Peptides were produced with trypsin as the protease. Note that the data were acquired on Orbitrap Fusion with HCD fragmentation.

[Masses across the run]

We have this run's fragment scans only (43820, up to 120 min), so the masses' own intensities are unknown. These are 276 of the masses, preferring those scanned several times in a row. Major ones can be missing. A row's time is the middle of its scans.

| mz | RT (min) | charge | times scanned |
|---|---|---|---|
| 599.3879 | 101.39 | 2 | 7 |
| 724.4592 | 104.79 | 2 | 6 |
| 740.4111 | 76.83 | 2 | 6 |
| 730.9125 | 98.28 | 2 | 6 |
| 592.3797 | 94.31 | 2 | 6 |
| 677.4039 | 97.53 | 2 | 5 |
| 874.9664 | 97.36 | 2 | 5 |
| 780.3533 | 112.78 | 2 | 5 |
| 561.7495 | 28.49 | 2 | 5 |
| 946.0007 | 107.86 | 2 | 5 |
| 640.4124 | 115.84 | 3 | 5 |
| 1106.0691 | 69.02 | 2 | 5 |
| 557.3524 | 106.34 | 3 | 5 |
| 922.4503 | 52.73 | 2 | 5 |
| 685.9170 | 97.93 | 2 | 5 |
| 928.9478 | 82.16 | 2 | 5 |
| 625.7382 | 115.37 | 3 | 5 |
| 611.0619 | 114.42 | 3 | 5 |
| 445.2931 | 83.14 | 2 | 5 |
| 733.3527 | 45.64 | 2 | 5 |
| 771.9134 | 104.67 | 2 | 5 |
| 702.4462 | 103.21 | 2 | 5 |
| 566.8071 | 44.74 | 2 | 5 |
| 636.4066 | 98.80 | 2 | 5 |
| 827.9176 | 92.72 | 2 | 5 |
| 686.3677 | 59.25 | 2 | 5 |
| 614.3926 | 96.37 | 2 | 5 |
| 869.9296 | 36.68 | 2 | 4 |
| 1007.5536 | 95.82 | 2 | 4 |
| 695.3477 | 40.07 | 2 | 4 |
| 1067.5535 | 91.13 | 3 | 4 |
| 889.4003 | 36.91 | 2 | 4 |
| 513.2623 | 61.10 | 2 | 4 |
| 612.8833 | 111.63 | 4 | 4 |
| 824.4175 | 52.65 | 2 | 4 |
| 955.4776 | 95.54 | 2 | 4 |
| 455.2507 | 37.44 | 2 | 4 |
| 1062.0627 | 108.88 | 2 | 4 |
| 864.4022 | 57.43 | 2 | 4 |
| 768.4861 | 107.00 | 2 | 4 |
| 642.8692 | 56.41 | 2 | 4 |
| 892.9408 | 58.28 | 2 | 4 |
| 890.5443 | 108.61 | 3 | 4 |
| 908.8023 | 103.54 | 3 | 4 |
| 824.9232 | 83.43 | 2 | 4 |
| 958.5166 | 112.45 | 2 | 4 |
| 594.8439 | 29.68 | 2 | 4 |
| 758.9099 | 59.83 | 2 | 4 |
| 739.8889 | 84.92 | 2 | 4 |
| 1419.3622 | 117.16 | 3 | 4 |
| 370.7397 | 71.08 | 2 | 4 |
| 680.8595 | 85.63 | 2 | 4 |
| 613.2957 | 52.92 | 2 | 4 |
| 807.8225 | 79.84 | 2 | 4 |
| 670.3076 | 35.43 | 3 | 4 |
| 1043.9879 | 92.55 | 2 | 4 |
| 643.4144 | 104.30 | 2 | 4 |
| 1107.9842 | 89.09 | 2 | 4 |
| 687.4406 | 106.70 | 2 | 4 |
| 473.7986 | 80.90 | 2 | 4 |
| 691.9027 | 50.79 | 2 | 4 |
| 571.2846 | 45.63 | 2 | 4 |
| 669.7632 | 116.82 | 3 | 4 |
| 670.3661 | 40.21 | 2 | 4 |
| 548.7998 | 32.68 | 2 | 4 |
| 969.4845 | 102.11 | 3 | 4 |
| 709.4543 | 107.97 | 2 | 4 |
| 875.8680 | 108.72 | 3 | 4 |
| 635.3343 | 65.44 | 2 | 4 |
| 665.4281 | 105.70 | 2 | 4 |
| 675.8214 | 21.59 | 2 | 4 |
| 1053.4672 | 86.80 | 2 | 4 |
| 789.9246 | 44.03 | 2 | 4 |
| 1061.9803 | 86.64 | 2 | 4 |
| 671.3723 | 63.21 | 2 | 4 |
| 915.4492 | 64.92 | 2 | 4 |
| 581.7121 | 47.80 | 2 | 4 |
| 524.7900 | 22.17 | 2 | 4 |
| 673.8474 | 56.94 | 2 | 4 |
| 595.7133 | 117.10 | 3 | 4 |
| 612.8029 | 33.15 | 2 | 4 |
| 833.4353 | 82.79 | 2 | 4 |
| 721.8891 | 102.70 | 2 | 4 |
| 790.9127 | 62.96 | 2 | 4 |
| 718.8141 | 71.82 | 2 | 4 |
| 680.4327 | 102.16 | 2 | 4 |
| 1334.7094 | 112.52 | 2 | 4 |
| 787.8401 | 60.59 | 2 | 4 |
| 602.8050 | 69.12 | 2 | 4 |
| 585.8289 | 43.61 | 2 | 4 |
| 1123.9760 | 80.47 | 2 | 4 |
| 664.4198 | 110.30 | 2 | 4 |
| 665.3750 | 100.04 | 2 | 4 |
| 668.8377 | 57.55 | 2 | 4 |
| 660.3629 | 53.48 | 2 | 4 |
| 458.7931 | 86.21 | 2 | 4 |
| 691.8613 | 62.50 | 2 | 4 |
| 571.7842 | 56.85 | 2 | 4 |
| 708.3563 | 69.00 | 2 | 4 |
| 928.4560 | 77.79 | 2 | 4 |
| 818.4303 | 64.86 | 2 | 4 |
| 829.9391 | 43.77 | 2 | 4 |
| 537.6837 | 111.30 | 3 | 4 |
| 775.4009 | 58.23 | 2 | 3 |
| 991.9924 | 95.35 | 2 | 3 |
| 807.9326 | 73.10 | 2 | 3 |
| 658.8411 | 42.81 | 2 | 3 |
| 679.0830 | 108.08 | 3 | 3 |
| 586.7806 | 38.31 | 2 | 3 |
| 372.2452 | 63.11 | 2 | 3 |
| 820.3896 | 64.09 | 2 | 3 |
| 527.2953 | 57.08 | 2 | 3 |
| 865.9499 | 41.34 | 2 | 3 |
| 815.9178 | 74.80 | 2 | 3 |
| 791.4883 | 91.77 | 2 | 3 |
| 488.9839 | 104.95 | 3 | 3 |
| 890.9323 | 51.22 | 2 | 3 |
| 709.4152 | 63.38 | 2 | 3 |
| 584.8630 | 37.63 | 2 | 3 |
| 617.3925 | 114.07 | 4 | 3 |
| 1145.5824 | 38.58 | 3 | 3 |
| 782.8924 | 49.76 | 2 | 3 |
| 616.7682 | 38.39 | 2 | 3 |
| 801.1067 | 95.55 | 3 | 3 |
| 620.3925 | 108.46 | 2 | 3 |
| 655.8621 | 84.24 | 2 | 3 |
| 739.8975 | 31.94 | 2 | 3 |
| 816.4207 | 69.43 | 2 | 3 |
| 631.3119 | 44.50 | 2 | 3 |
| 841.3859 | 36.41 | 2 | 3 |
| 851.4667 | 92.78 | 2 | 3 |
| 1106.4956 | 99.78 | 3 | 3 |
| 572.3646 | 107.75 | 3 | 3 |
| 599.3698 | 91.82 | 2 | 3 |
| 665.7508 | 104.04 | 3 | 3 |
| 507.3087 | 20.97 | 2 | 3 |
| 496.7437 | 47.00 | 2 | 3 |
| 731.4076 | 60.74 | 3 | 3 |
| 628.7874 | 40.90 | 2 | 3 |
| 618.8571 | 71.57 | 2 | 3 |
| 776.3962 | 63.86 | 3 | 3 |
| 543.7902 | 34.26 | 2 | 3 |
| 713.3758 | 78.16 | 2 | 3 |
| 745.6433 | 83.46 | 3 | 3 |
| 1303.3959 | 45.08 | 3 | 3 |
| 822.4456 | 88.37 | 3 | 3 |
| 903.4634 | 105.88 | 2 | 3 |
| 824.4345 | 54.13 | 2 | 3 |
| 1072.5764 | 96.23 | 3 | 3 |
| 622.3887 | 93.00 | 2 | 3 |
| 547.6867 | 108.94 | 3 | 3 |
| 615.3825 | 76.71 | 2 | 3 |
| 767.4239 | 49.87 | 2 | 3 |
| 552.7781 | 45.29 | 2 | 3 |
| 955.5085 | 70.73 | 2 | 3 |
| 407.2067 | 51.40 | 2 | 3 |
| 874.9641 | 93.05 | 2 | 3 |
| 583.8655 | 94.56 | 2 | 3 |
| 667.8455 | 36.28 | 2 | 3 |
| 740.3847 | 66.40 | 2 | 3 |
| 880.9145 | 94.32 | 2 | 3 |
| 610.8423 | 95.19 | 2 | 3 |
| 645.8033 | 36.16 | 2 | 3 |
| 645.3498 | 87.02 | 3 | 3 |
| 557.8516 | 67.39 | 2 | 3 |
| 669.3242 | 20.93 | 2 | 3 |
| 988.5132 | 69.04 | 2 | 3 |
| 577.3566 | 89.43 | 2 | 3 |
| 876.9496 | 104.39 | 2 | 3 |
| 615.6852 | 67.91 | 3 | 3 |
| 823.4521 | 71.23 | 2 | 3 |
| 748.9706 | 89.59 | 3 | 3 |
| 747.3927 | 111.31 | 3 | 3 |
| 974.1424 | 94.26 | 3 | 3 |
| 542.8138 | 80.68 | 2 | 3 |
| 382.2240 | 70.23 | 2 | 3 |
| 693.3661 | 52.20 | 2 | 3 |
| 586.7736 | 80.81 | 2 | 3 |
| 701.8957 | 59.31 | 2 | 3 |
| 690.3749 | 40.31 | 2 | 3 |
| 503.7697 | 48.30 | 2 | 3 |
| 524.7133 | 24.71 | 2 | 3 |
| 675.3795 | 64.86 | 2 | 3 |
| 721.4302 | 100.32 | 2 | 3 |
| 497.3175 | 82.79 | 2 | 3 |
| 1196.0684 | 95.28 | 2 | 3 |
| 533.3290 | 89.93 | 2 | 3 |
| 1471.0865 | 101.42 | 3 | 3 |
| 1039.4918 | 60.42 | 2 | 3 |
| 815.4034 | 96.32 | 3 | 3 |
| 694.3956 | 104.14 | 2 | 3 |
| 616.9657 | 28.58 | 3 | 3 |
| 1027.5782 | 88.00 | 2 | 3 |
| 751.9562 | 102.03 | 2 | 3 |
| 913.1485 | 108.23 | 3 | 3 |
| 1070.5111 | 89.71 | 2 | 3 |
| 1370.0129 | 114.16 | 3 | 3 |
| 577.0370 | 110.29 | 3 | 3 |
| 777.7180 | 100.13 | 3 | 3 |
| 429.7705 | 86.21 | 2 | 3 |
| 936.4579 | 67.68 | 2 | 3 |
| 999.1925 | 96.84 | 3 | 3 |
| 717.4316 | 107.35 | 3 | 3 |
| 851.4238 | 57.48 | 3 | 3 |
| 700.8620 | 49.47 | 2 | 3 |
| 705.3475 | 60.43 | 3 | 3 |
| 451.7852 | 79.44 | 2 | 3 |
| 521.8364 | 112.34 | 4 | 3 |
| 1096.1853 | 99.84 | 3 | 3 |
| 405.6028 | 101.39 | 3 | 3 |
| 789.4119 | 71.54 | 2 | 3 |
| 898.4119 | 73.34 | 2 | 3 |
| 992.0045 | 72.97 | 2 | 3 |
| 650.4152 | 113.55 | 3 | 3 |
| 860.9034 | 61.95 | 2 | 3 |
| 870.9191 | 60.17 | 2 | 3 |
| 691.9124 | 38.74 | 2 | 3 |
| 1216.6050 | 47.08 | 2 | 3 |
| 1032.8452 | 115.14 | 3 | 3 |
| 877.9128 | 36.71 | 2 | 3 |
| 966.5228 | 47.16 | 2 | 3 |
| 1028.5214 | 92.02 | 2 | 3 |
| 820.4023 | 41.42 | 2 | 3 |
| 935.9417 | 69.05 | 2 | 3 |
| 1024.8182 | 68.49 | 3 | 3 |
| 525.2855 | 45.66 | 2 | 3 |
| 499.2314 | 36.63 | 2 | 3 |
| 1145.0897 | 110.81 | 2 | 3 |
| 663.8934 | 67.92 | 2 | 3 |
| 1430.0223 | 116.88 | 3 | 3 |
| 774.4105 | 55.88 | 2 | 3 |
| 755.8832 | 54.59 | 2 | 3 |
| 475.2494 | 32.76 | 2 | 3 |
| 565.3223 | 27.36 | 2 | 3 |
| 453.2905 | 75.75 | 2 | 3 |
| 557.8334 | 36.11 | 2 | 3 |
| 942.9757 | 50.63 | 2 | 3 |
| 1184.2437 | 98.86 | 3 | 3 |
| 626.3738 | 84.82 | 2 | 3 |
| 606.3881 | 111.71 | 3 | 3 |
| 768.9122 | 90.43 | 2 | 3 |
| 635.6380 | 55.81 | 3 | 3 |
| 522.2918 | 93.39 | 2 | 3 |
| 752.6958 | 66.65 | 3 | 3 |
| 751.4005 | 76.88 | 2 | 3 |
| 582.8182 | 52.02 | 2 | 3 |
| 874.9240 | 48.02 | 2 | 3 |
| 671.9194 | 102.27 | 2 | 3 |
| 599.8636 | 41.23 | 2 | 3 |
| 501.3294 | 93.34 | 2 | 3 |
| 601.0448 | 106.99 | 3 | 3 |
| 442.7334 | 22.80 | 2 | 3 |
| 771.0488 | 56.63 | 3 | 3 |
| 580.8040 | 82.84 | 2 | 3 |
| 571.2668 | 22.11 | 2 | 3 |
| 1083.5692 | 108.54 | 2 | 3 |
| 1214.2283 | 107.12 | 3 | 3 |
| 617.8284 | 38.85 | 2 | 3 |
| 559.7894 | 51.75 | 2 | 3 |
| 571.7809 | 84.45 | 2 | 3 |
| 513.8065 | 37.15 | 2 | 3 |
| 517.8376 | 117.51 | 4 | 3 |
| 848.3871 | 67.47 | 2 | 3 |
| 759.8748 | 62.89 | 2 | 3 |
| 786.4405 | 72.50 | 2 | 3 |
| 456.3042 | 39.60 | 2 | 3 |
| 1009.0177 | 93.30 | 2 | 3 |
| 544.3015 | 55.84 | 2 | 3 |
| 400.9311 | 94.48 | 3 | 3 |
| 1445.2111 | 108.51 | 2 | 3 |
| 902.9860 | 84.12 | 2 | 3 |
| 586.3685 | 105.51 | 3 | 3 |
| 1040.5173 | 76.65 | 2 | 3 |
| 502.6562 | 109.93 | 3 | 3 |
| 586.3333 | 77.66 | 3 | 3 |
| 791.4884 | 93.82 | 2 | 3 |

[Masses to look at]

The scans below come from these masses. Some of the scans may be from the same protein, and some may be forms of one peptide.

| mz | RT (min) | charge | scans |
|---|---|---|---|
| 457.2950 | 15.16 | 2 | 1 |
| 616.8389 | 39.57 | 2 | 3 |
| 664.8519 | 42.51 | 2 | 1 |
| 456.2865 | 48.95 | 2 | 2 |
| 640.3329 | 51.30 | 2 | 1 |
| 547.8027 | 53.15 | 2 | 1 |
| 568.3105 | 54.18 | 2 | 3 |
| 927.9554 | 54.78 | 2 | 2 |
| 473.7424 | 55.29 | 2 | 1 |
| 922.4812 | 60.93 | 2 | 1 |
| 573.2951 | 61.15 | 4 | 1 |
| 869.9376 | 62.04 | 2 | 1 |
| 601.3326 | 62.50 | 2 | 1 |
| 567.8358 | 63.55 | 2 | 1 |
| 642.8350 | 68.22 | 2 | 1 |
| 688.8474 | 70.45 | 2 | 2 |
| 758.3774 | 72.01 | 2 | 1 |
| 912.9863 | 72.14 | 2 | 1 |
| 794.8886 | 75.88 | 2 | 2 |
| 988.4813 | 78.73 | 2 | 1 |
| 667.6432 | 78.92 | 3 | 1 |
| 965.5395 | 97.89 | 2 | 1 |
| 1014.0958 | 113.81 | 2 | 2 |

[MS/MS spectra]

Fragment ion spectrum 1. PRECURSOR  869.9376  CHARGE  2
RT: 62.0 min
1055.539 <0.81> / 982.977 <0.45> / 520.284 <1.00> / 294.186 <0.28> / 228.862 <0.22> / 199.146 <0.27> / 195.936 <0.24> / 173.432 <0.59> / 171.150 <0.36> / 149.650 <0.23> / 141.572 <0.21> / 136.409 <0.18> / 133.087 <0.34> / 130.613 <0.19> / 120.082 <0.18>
Possible sequences:
#1 VVNEGANPFYQPEFK	highly likely
Peak assignments:
y2: 294.186
y4: 520.284
y8: 1055.539
b2: 199.146
a2: 171.150
Imm-F: 120.082

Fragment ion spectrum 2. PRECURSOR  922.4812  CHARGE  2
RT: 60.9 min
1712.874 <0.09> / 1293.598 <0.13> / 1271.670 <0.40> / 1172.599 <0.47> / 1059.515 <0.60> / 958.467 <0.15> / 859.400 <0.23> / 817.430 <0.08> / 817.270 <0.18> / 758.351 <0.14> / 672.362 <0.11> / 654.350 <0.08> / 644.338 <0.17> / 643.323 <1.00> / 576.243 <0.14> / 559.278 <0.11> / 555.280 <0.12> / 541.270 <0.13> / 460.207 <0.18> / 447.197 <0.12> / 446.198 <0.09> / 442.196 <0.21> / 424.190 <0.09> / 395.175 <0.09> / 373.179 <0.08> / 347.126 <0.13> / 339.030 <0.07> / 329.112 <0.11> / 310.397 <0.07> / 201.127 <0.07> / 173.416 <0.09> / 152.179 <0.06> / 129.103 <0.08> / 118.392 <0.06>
Possible sequences:
#1 ISDGSIVITVTDPENQR	almost certain
Peak assignments:
y5: 643.323
y6: 758.351
y7: 859.400
y8: 958.467
y9: 1059.515
y10: 1172.599
y11: 1271.670
b2: 201.127
b4: 373.179
b5: 460.207
b7: 672.362
y16-H2O: 1712.874
b5-H2O: 442.196
b6-H2O: 555.280
b7-H2O: 654.350
int(SDGS): 347.126

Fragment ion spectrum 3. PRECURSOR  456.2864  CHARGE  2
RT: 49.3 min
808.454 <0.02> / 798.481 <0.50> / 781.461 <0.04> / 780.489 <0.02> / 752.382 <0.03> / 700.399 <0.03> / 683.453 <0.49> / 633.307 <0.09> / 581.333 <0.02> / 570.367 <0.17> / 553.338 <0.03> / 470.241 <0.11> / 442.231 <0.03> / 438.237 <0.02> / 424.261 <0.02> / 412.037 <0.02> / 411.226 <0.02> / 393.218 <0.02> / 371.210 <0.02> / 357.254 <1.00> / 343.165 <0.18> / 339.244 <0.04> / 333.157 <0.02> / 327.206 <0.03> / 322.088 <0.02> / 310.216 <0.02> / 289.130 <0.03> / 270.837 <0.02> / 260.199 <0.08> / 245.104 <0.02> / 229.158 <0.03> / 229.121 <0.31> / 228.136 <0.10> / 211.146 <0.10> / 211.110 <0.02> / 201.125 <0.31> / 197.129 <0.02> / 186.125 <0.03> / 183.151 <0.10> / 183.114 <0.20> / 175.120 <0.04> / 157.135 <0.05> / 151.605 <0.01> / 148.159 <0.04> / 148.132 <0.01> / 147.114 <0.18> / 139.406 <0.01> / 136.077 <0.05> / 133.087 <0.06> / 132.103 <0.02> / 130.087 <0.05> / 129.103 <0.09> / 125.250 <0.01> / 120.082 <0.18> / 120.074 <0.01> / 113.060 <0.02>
Possible sequences:
#1 LDLNVPLK	almost certain
Peak assignments:
y1: 147.114
y2: 260.199
y3: 357.254
y5: 570.367
y6: 683.453
y7: 798.481
b2: 229.121
y1-H2O: 129.103
y1-NH3: 130.087
y3-H2O: 339.244
y5-NH3: 553.338
y7-NH3: 781.461
b2-H2O: 211.110
b4-H2O: 438.237
a2: 201.125
int(PL-CO): 183.151
int(VP): 197.129
int(PL): 211.146
int(LN): 228.136
int(VPL): 310.216
int(LNV): 327.206
int(DLN): 343.165
int(LNVP): 424.261
int(DLNV): 442.231

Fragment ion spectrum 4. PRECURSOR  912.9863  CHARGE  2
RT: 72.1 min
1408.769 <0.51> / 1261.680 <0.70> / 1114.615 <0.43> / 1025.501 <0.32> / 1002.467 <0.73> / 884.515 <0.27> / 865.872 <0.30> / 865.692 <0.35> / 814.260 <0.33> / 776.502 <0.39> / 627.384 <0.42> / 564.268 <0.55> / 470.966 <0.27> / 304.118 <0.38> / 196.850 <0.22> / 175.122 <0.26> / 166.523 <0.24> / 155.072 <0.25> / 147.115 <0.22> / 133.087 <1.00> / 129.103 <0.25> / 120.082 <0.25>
Possible sequences:
#1 TSDLFFTEEKPILER	almost certain
Peak assignments:
y1: 175.122
y5: 627.384
y7: 884.515
y9: 1114.615
y10: 1261.680
y11: 1408.769
b3: 304.118
b5: 564.268
Imm-F: 120.082

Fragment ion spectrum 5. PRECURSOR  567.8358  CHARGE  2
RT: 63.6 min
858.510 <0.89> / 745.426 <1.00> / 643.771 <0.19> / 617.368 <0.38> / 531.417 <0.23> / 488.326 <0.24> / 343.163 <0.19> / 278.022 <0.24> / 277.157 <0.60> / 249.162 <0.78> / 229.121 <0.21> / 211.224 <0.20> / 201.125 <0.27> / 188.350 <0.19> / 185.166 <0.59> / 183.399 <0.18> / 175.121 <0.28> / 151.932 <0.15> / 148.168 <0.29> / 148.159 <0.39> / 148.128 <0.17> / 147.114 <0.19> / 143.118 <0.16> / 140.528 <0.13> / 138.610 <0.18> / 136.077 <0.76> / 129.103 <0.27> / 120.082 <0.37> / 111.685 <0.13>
Possible sequences:
#1 YLLQESLIR	almost certain
Peak assignments:
y1: 175.121
y4: 488.326
y5: 617.368
y6: 745.426
y7: 858.510
b2: 277.157
a2: 249.162
int(SL): 201.125
Imm-Y: 136.077

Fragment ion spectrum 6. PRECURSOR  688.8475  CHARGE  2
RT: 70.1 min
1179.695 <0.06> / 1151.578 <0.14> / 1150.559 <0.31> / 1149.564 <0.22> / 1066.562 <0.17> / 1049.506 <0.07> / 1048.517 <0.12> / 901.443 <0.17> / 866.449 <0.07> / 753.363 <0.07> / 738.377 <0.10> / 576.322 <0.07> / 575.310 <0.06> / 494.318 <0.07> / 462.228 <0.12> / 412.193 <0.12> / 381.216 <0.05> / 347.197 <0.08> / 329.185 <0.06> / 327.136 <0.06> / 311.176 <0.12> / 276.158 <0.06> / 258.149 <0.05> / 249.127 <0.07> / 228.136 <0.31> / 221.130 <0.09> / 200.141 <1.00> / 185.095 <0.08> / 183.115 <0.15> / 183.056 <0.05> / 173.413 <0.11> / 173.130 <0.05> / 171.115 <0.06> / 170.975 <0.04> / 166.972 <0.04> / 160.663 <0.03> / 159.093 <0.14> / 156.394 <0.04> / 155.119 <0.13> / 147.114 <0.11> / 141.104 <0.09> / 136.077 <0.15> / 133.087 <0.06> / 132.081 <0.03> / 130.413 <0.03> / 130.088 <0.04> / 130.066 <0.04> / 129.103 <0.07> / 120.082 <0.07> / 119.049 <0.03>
Possible sequences:
#1 NITFYYIDAEK	almost certain
Peak assignments:
y1: 147.114
y2: 276.158
y3: 347.197
y4: 462.228
y5: 575.310
y6: 738.377
y7: 901.443
y8: 1048.517
y9: 1149.564
b2: 228.136
b3: 329.185
y1-H2O: 129.103
y1-NH3: 130.088
y2-H2O: 258.149
b3-H2O: 311.176
a2: 200.141
int(TF-CO): 221.130
int(TF): 249.127
int(YY): 327.136
int(TFY): 412.193
Imm-F: 120.082
Imm-Y: 136.077
y9 isotope: 1150.559

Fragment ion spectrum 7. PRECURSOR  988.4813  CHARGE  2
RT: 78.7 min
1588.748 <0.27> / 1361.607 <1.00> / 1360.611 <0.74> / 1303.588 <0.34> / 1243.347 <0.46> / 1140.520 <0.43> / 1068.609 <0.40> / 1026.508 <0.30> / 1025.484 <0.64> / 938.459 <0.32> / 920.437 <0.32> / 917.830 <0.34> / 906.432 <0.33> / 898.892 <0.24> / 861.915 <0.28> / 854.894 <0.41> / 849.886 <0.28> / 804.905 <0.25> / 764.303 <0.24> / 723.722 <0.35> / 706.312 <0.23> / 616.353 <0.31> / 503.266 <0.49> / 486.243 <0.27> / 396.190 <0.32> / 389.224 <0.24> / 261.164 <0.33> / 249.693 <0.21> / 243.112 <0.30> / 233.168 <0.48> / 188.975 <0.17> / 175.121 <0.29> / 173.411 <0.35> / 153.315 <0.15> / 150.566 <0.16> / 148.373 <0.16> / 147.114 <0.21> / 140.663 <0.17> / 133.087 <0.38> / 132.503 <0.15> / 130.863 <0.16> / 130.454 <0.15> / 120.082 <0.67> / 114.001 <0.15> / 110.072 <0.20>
Possible sequences:
#1 FLQNLGYDSPFTSEETK	almost certain
Peak assignments:
y1: 147.114
y8: 938.459
y9: 1025.484
y10: 1140.520
y11: 1303.588
y12: 1360.611
b2: 261.164
b3: 389.224
b4: 503.266
b5: 616.353
y8-H2O: 920.437
y15-NH3++: 849.886
y16-NH3++: 906.432
b4-NH3: 486.243
a2: 233.168
int(QN): 243.112
Imm-F: 120.082
y12 isotope: 1361.607

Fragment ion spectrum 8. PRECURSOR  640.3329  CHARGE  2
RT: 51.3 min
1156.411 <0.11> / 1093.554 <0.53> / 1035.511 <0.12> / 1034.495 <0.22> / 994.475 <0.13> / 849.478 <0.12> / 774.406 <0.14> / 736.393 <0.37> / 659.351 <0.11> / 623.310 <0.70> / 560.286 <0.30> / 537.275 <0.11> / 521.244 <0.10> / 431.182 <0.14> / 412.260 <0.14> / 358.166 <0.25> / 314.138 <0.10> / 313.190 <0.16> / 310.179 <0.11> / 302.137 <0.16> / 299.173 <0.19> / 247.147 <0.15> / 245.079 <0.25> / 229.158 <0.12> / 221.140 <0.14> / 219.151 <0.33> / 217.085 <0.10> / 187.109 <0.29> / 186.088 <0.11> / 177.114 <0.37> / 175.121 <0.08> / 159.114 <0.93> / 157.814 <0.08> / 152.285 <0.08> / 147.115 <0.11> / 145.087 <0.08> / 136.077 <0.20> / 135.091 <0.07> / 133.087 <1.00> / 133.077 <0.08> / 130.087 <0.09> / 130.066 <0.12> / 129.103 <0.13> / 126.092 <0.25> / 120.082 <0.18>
Possible sequences:
#1 SVDELLPSEYK	almost certain
Peak assignments:
y1: 147.115
y2: 310.179
y5: 623.310
y6: 736.393
y7: 849.478
y9: 1093.554
b2: 187.109
b3: 302.137
b4: 431.182
y1-H2O: 129.103
y1-NH3: 130.087
a2: 159.114
int(PSE): 314.138
int(DEL): 358.166
Imm-Y: 136.077

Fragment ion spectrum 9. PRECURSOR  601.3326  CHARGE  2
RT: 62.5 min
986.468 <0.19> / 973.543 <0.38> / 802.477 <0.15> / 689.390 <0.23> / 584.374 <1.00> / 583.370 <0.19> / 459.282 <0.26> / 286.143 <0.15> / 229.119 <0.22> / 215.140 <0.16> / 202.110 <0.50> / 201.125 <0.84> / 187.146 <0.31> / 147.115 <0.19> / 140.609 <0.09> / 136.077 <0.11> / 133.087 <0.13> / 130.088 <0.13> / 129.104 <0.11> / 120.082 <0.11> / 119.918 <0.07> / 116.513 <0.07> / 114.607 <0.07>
Possible sequences:
#1 DLGNINIDSIK	almost certain
Peak assignments:
y1: 147.115
y6: 689.390
y7: 802.477
y9: 973.543
b2: 229.119
b3: 286.143
y1-H2O: 129.104
y1-NH3: 130.088
a2: 201.125

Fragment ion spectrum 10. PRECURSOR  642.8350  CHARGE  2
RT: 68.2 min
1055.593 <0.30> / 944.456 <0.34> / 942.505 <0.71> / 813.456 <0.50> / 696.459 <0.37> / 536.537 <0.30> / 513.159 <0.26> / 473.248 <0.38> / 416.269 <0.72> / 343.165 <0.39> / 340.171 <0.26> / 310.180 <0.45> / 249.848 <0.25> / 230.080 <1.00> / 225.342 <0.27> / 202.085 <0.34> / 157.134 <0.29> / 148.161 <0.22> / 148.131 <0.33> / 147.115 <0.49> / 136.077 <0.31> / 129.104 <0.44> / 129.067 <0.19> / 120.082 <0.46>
Possible sequences:
#1 NDLENIIYYK	almost certain
Peak assignments:
y1: 147.115
y2: 310.180
y3: 473.248
y6: 813.456
y7: 942.505
y8: 1055.593
b2: 230.080
b3: 343.165
y1-H2O: 129.104
a2: 202.085
Imm-Y: 136.077

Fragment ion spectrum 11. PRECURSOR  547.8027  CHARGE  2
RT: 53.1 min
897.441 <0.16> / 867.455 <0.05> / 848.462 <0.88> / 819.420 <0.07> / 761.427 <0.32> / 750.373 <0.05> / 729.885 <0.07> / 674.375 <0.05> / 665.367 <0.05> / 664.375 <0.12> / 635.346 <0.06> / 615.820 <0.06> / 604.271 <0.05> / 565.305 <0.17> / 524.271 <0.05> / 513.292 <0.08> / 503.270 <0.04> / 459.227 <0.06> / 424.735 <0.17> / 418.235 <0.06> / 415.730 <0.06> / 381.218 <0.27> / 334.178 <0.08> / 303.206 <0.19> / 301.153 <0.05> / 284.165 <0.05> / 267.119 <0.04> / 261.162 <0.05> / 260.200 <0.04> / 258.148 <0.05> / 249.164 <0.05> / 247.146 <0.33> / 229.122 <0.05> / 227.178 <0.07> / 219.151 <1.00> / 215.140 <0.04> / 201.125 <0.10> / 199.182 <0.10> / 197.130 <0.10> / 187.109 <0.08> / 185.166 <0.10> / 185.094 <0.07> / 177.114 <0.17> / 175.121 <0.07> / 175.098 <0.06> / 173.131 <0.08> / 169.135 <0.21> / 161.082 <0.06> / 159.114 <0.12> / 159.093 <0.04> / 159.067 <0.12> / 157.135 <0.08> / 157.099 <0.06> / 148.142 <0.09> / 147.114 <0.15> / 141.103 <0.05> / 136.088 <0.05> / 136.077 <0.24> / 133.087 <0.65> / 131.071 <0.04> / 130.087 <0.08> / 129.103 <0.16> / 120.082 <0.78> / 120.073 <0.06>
Possible sequences:
#1 FVSPVFDGVK	almost certain
Peak assignments:
y1: 147.114
y3: 303.206
y4: 418.235
y5: 565.305
y6: 664.375
y7: 761.427
y7++: 381.218
y8: 848.462
y8++: 424.735
b2: 247.146
b3: 334.178
y1-H2O: 129.103
y1-NH3: 130.087
y8-H2O++: 415.730
a2: 219.151
int(GV): 157.099
int(VS-CO): 159.114
int(PV-CO): 169.135
int(SP): 185.094
int(VS): 187.109
int(PV): 197.130
int(VSP): 284.165
int(PVFD): 459.227
Imm-F: 120.082

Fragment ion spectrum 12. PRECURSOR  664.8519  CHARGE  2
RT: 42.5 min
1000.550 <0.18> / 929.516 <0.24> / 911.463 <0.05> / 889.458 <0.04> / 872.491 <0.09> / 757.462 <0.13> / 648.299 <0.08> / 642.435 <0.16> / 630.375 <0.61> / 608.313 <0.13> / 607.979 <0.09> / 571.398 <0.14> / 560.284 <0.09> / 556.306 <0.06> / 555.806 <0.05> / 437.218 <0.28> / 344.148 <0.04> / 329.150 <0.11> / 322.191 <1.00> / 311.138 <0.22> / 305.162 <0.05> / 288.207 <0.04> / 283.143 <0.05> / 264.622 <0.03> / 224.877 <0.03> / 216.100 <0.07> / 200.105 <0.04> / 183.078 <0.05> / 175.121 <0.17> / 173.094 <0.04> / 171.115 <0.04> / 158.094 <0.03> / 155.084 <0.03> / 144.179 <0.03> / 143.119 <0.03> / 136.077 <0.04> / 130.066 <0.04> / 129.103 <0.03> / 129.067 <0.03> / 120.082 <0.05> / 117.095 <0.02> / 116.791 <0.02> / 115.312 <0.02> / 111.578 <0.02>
Possible sequences:
#1 EAQAGDN(+0.98)AGLLLR	almost certain
Peak assignments:
y1: 175.121
y2: 288.207
y5: 571.398
y6: 642.435
y7: 757.462
y8: 872.491
y9: 929.516
y10: 1000.550
b3: 329.150
y1-NH3: 158.094
y11-H2O++: 555.806
b2-H2O: 183.078
b3-H2O: 311.138
a2: 173.094
y11-H2O++ isotope: 556.306

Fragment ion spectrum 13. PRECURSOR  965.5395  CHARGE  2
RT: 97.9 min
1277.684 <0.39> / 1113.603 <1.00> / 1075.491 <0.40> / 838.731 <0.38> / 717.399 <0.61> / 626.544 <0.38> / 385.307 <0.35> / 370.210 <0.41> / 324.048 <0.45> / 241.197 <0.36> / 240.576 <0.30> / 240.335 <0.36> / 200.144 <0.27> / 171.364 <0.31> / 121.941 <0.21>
Possible sequences:
#1 NIAALGIYPAIDPLASSSR picked at isotope +1	about even
Peak assignments:
y7: 717.399
y11: 1113.603
b4: 370.210

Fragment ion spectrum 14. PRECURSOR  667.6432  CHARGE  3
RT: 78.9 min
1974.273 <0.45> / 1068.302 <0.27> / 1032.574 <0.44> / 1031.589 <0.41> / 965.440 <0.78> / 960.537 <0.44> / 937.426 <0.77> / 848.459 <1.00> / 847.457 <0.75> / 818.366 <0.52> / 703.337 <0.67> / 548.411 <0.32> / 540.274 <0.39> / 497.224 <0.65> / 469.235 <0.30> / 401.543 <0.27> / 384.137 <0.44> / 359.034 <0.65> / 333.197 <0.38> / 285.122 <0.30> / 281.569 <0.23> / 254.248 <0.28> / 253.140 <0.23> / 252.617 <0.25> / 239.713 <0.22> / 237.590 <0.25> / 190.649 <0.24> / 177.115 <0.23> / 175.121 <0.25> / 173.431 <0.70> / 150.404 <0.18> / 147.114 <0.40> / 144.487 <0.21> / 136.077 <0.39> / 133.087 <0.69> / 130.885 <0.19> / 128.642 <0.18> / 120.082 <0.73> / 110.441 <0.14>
Possible sequences:
#1 MHDIPVDEVFDYTYEK	almost certain
Peak assignments:
y1: 147.114
y4: 540.274
y5: 703.337
y6: 818.366
y7: 965.440
b3: 384.137
b4: 497.224
b8: 937.426
Imm-F: 120.082
Imm-Y: 136.077

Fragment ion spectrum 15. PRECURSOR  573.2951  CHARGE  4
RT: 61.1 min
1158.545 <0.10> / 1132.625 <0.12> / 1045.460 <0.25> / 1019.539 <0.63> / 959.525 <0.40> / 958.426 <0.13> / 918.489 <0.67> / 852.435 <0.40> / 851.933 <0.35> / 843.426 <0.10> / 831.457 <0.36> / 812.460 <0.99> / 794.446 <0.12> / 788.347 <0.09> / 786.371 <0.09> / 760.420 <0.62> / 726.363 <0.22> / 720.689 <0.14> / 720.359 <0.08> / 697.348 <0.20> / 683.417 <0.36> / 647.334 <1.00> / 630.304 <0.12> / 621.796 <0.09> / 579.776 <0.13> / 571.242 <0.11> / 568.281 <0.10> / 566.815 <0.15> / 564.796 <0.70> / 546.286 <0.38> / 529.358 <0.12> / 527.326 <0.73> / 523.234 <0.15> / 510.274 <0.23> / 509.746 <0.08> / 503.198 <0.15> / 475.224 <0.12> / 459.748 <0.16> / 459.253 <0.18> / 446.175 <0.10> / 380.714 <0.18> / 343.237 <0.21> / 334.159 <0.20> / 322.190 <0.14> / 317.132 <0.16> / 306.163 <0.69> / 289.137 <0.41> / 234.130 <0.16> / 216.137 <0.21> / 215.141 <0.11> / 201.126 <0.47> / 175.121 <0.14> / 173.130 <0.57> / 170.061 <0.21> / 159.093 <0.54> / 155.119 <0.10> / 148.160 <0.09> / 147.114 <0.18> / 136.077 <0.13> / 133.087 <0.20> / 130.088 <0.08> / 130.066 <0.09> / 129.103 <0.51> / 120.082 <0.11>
Possible sequences:
#1 LSGDSKPTDQELTSAITSHFR	almost certain
Peak assignments:
y1: 175.121
y2: 322.190
y3: 459.253
y4: 546.286
y5: 647.334
y6: 760.420
y6++: 380.714
y7: 831.457
y8: 918.489
y8++: 459.748
y9: 1019.539
y9++: 510.274
y10: 1132.625
y10++: 566.815
y15++: 851.933
y19+++: 697.348
y20+++: 726.363
b2: 201.126
b11: 1158.545
b11++: 579.776
y5-NH3: 630.304
y15-NH3++: 843.426
a2: 173.130
int(LT): 215.141
int(SK): 216.137
int(PTDQE): 571.242
Imm-F: 120.082
y15++ isotope: 852.435

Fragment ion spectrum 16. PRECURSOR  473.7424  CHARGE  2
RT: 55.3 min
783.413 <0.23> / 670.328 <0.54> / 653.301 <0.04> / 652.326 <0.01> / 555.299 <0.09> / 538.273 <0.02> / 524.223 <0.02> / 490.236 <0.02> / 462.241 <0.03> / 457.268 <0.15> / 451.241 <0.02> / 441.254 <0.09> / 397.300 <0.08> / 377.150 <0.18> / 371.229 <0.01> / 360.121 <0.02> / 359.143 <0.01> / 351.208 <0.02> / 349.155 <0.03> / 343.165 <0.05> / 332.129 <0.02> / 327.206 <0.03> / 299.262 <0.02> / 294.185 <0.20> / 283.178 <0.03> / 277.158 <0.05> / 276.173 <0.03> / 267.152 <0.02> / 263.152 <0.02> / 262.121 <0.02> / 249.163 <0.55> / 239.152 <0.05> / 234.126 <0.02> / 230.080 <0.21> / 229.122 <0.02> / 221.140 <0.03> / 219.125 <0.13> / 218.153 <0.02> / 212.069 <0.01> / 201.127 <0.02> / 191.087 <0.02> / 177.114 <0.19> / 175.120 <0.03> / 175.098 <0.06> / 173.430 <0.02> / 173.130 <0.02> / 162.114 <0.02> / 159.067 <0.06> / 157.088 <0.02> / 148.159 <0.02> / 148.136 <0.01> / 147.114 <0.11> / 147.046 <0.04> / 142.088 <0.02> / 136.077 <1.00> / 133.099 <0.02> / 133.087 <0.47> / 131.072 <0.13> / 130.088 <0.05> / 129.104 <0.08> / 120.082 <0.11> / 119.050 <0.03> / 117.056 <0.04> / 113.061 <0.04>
Possible sequences:
#1 YIDNFFK	almost certain
Peak assignments:
y1: 147.114
y2: 294.185
y3: 441.254
y4: 555.299
y5: 670.328
y6: 783.413
b2: 277.158
b5: 653.301
y1-H2O: 129.104
y1-NH3: 130.088
y2-H2O: 276.173
y4-NH3: 538.273
a2: 249.163
int(ID-CO): 201.127
int(ID): 229.122
int(DN): 230.080
int(NF-CO): 234.126
int(NF): 262.121
int(IDN): 343.165
int(DNF): 377.150
int(IDNF): 490.236
int(DNFF): 524.223
Imm-F: 120.082
Imm-Y: 136.077

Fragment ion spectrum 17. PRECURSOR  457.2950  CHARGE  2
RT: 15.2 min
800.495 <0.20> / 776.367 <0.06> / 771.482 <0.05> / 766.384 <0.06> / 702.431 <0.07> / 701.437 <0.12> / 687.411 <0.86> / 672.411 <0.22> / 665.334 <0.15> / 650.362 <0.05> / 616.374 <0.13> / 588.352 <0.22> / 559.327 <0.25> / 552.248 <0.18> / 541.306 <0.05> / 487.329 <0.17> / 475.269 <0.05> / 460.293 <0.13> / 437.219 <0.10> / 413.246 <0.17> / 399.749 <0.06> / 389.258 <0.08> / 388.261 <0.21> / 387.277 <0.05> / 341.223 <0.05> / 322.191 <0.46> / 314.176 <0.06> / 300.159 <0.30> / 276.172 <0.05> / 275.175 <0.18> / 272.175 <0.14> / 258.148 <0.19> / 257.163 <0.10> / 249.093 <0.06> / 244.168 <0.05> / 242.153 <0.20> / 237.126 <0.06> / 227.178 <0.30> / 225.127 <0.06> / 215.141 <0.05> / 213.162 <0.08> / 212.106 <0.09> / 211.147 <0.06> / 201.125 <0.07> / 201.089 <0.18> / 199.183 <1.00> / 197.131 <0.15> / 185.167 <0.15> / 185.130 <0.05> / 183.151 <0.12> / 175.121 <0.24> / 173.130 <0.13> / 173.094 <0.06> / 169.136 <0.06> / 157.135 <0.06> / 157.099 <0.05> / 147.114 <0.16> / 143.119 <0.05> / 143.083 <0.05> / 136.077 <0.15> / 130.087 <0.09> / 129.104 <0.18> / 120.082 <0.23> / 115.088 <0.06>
Possible sequences:
#1 ILAELNLK	almost certain
Peak assignments:
y1: 147.114
y4: 487.329
y4++: 244.168
y5: 616.374
y6: 687.411
y7: 800.495
b2: 227.178
y1-H2O: 129.104
y1-NH3: 130.087
a2: 199.183
int(LAE): 314.176
int(LNL): 341.223

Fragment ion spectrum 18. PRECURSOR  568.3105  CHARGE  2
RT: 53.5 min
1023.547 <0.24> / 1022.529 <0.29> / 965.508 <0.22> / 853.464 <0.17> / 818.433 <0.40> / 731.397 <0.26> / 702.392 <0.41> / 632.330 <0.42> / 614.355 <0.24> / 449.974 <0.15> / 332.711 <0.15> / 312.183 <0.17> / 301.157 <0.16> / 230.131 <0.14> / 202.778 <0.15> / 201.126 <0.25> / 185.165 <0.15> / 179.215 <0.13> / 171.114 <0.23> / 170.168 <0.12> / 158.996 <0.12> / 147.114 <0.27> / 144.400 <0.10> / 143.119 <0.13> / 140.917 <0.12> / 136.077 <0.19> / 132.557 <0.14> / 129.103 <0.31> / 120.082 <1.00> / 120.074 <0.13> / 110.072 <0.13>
Possible sequences:
#1 LGFSVLENEK	almost certain
Peak assignments:
y1: 147.114
y5: 632.330
y6: 731.397
y7: 818.433
y8: 965.508
y9: 1022.529
b2: 171.114
y1-H2O: 129.103
a2: 143.119
Imm-F: 120.082

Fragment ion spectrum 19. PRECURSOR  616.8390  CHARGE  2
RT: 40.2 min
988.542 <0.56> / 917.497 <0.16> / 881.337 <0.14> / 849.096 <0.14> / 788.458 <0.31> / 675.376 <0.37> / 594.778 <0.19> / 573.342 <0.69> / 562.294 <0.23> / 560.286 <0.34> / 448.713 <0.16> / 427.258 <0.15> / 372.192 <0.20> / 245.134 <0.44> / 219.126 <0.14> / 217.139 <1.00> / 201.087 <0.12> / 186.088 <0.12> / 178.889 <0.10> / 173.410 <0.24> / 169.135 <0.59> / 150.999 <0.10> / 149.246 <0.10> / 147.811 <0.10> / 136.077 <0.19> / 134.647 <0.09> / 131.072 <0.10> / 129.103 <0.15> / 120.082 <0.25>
Possible sequences:
#1 IMAEIISNDVK	almost certain
Peak assignments:
y5: 562.294
y6: 675.376
y7: 788.458
y8: 917.497
y9: 988.542
y10++: 560.286
b2: 245.134
y1-H2O: 129.103
a2: 217.139
int(AE): 201.087
int(AEII): 427.258

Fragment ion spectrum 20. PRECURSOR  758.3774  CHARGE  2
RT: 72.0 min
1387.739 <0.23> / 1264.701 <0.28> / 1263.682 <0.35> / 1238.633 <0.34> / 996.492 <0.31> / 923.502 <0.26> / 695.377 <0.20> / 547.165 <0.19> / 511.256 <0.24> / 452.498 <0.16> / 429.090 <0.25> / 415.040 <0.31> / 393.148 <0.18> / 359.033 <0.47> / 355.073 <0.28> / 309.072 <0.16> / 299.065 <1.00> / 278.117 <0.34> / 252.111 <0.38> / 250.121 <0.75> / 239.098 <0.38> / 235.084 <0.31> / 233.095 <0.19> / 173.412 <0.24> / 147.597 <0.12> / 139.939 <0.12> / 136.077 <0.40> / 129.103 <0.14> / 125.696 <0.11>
Possible sequences:
#1 NYDSLDIALSNYK	highly likely
Peak assignments:
y4: 511.256
y6: 695.377
y8: 923.502
y11: 1238.633
b2: 278.117
b3: 393.148
y1-H2O: 129.103
a2: 250.121
Imm-Y: 136.077

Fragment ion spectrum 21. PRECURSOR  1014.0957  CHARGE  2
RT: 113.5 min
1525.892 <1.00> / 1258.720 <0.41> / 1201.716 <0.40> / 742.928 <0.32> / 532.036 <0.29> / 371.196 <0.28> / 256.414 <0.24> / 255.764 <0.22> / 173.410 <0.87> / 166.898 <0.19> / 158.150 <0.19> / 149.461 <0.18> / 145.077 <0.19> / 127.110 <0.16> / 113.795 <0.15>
Possible sequences:
#1 STISLPVAGPFTGVVVDVLR	about even
Peak assignments:
y11: 1201.716
y12: 1258.720
b16: 1525.892
b4-H2O: 371.196

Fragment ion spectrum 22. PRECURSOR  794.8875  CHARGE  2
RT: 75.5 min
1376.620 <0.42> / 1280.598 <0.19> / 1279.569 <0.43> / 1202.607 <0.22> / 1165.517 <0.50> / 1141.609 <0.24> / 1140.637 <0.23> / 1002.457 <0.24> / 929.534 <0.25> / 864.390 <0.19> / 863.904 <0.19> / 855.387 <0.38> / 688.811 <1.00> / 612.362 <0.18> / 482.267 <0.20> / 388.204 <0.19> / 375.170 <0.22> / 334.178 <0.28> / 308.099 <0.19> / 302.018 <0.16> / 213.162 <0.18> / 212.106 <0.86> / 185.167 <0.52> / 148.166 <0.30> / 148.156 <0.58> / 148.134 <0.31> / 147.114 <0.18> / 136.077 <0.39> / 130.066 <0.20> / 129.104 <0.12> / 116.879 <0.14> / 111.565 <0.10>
Possible sequences:
#1 VIPNYFDEEFTSK	almost certain
Peak assignments:
y1: 147.114
y4: 482.267
y7: 855.387
y8: 1002.457
y9: 1165.517
y10: 1279.569
y11: 1376.620
y11++: 688.811
b2: 213.162
y1-H2O: 129.104
a2: 185.167
int(PN): 212.106
int(PNY): 375.170
Imm-Y: 136.077

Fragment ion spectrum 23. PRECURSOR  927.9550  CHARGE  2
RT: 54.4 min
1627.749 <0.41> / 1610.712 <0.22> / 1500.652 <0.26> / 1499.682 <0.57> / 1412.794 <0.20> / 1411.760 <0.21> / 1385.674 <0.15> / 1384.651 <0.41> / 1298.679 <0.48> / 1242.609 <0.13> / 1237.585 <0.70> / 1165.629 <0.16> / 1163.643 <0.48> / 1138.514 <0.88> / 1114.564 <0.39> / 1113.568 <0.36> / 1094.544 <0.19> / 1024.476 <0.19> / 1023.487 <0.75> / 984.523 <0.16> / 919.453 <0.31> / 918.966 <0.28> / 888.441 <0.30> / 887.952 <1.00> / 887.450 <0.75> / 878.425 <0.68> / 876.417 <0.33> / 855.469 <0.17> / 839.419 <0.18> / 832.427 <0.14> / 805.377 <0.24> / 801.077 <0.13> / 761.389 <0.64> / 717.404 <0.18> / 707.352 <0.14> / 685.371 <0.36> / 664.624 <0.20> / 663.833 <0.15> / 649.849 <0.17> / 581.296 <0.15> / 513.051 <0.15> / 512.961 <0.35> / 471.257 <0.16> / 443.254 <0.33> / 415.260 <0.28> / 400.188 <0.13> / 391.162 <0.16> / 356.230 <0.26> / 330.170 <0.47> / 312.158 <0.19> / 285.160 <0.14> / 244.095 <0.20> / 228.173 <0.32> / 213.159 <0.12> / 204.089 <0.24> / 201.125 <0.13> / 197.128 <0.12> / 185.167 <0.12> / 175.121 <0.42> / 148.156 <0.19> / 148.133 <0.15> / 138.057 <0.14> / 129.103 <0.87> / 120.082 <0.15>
Possible sequences:
#1 VKQDFVDFDSQELER	almost certain
Peak assignments:
y1: 175.121
y6: 761.389
y7: 876.417
y8: 1023.487
y9: 1138.514
y10: 1237.585
y11: 1384.651
y12: 1499.682
y13: 1627.749
y14++: 878.425
b2: 228.173
b3: 356.230
b4: 471.257
b6: 717.404
b7: 832.427
y13-NH3: 1610.712
y13-H2O++: 805.377
precursor-NH3++: 919.453
int(QDF): 391.162
Imm-F: 120.082

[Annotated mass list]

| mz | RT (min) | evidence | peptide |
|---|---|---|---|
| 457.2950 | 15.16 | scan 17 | ILAELNLK |
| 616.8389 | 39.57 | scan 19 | IMAEIISNDVK |
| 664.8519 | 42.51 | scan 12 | EAQAGDN(+0.98)AGLLLR |
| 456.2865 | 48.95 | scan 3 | LDLNVPLK |
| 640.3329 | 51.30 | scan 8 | SVDELLPSEYK |
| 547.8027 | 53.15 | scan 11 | FVSPVFDGVK |
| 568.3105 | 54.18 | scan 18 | LGFSVLENEK |
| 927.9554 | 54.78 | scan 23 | VKQDFVDFDSQELER |
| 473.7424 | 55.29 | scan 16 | YIDNFFK |
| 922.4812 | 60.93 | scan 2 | ISDGSIVITVTDPENQR |
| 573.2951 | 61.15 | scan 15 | LSGDSKPTDQELTSAITSHFR |
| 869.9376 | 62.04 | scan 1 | VVNEGANPFYQPEFK |
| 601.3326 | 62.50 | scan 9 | DLGNINIDSIK |
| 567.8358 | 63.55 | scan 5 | YLLQESLIR |
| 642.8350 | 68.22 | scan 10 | NDLENIIYYK |
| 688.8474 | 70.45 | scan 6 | NITFYYIDAEK |
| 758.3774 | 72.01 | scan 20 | NYDSLDIALSNYK |
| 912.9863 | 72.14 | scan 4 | TSDLFFTEEKPILER |
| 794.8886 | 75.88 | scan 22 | VIPNYFDEEFTSK |
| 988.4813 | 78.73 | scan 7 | FLQNLGYDSPFTSEETK |
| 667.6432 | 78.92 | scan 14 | MHDIPVDEVFDYTYEK |
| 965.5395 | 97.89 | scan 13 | NIAALGIYPAIDPLASSSR picked at isotope +1 (uncertain) |
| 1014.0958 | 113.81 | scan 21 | STISLPVAGPFTGVVVDVLR (uncertain) |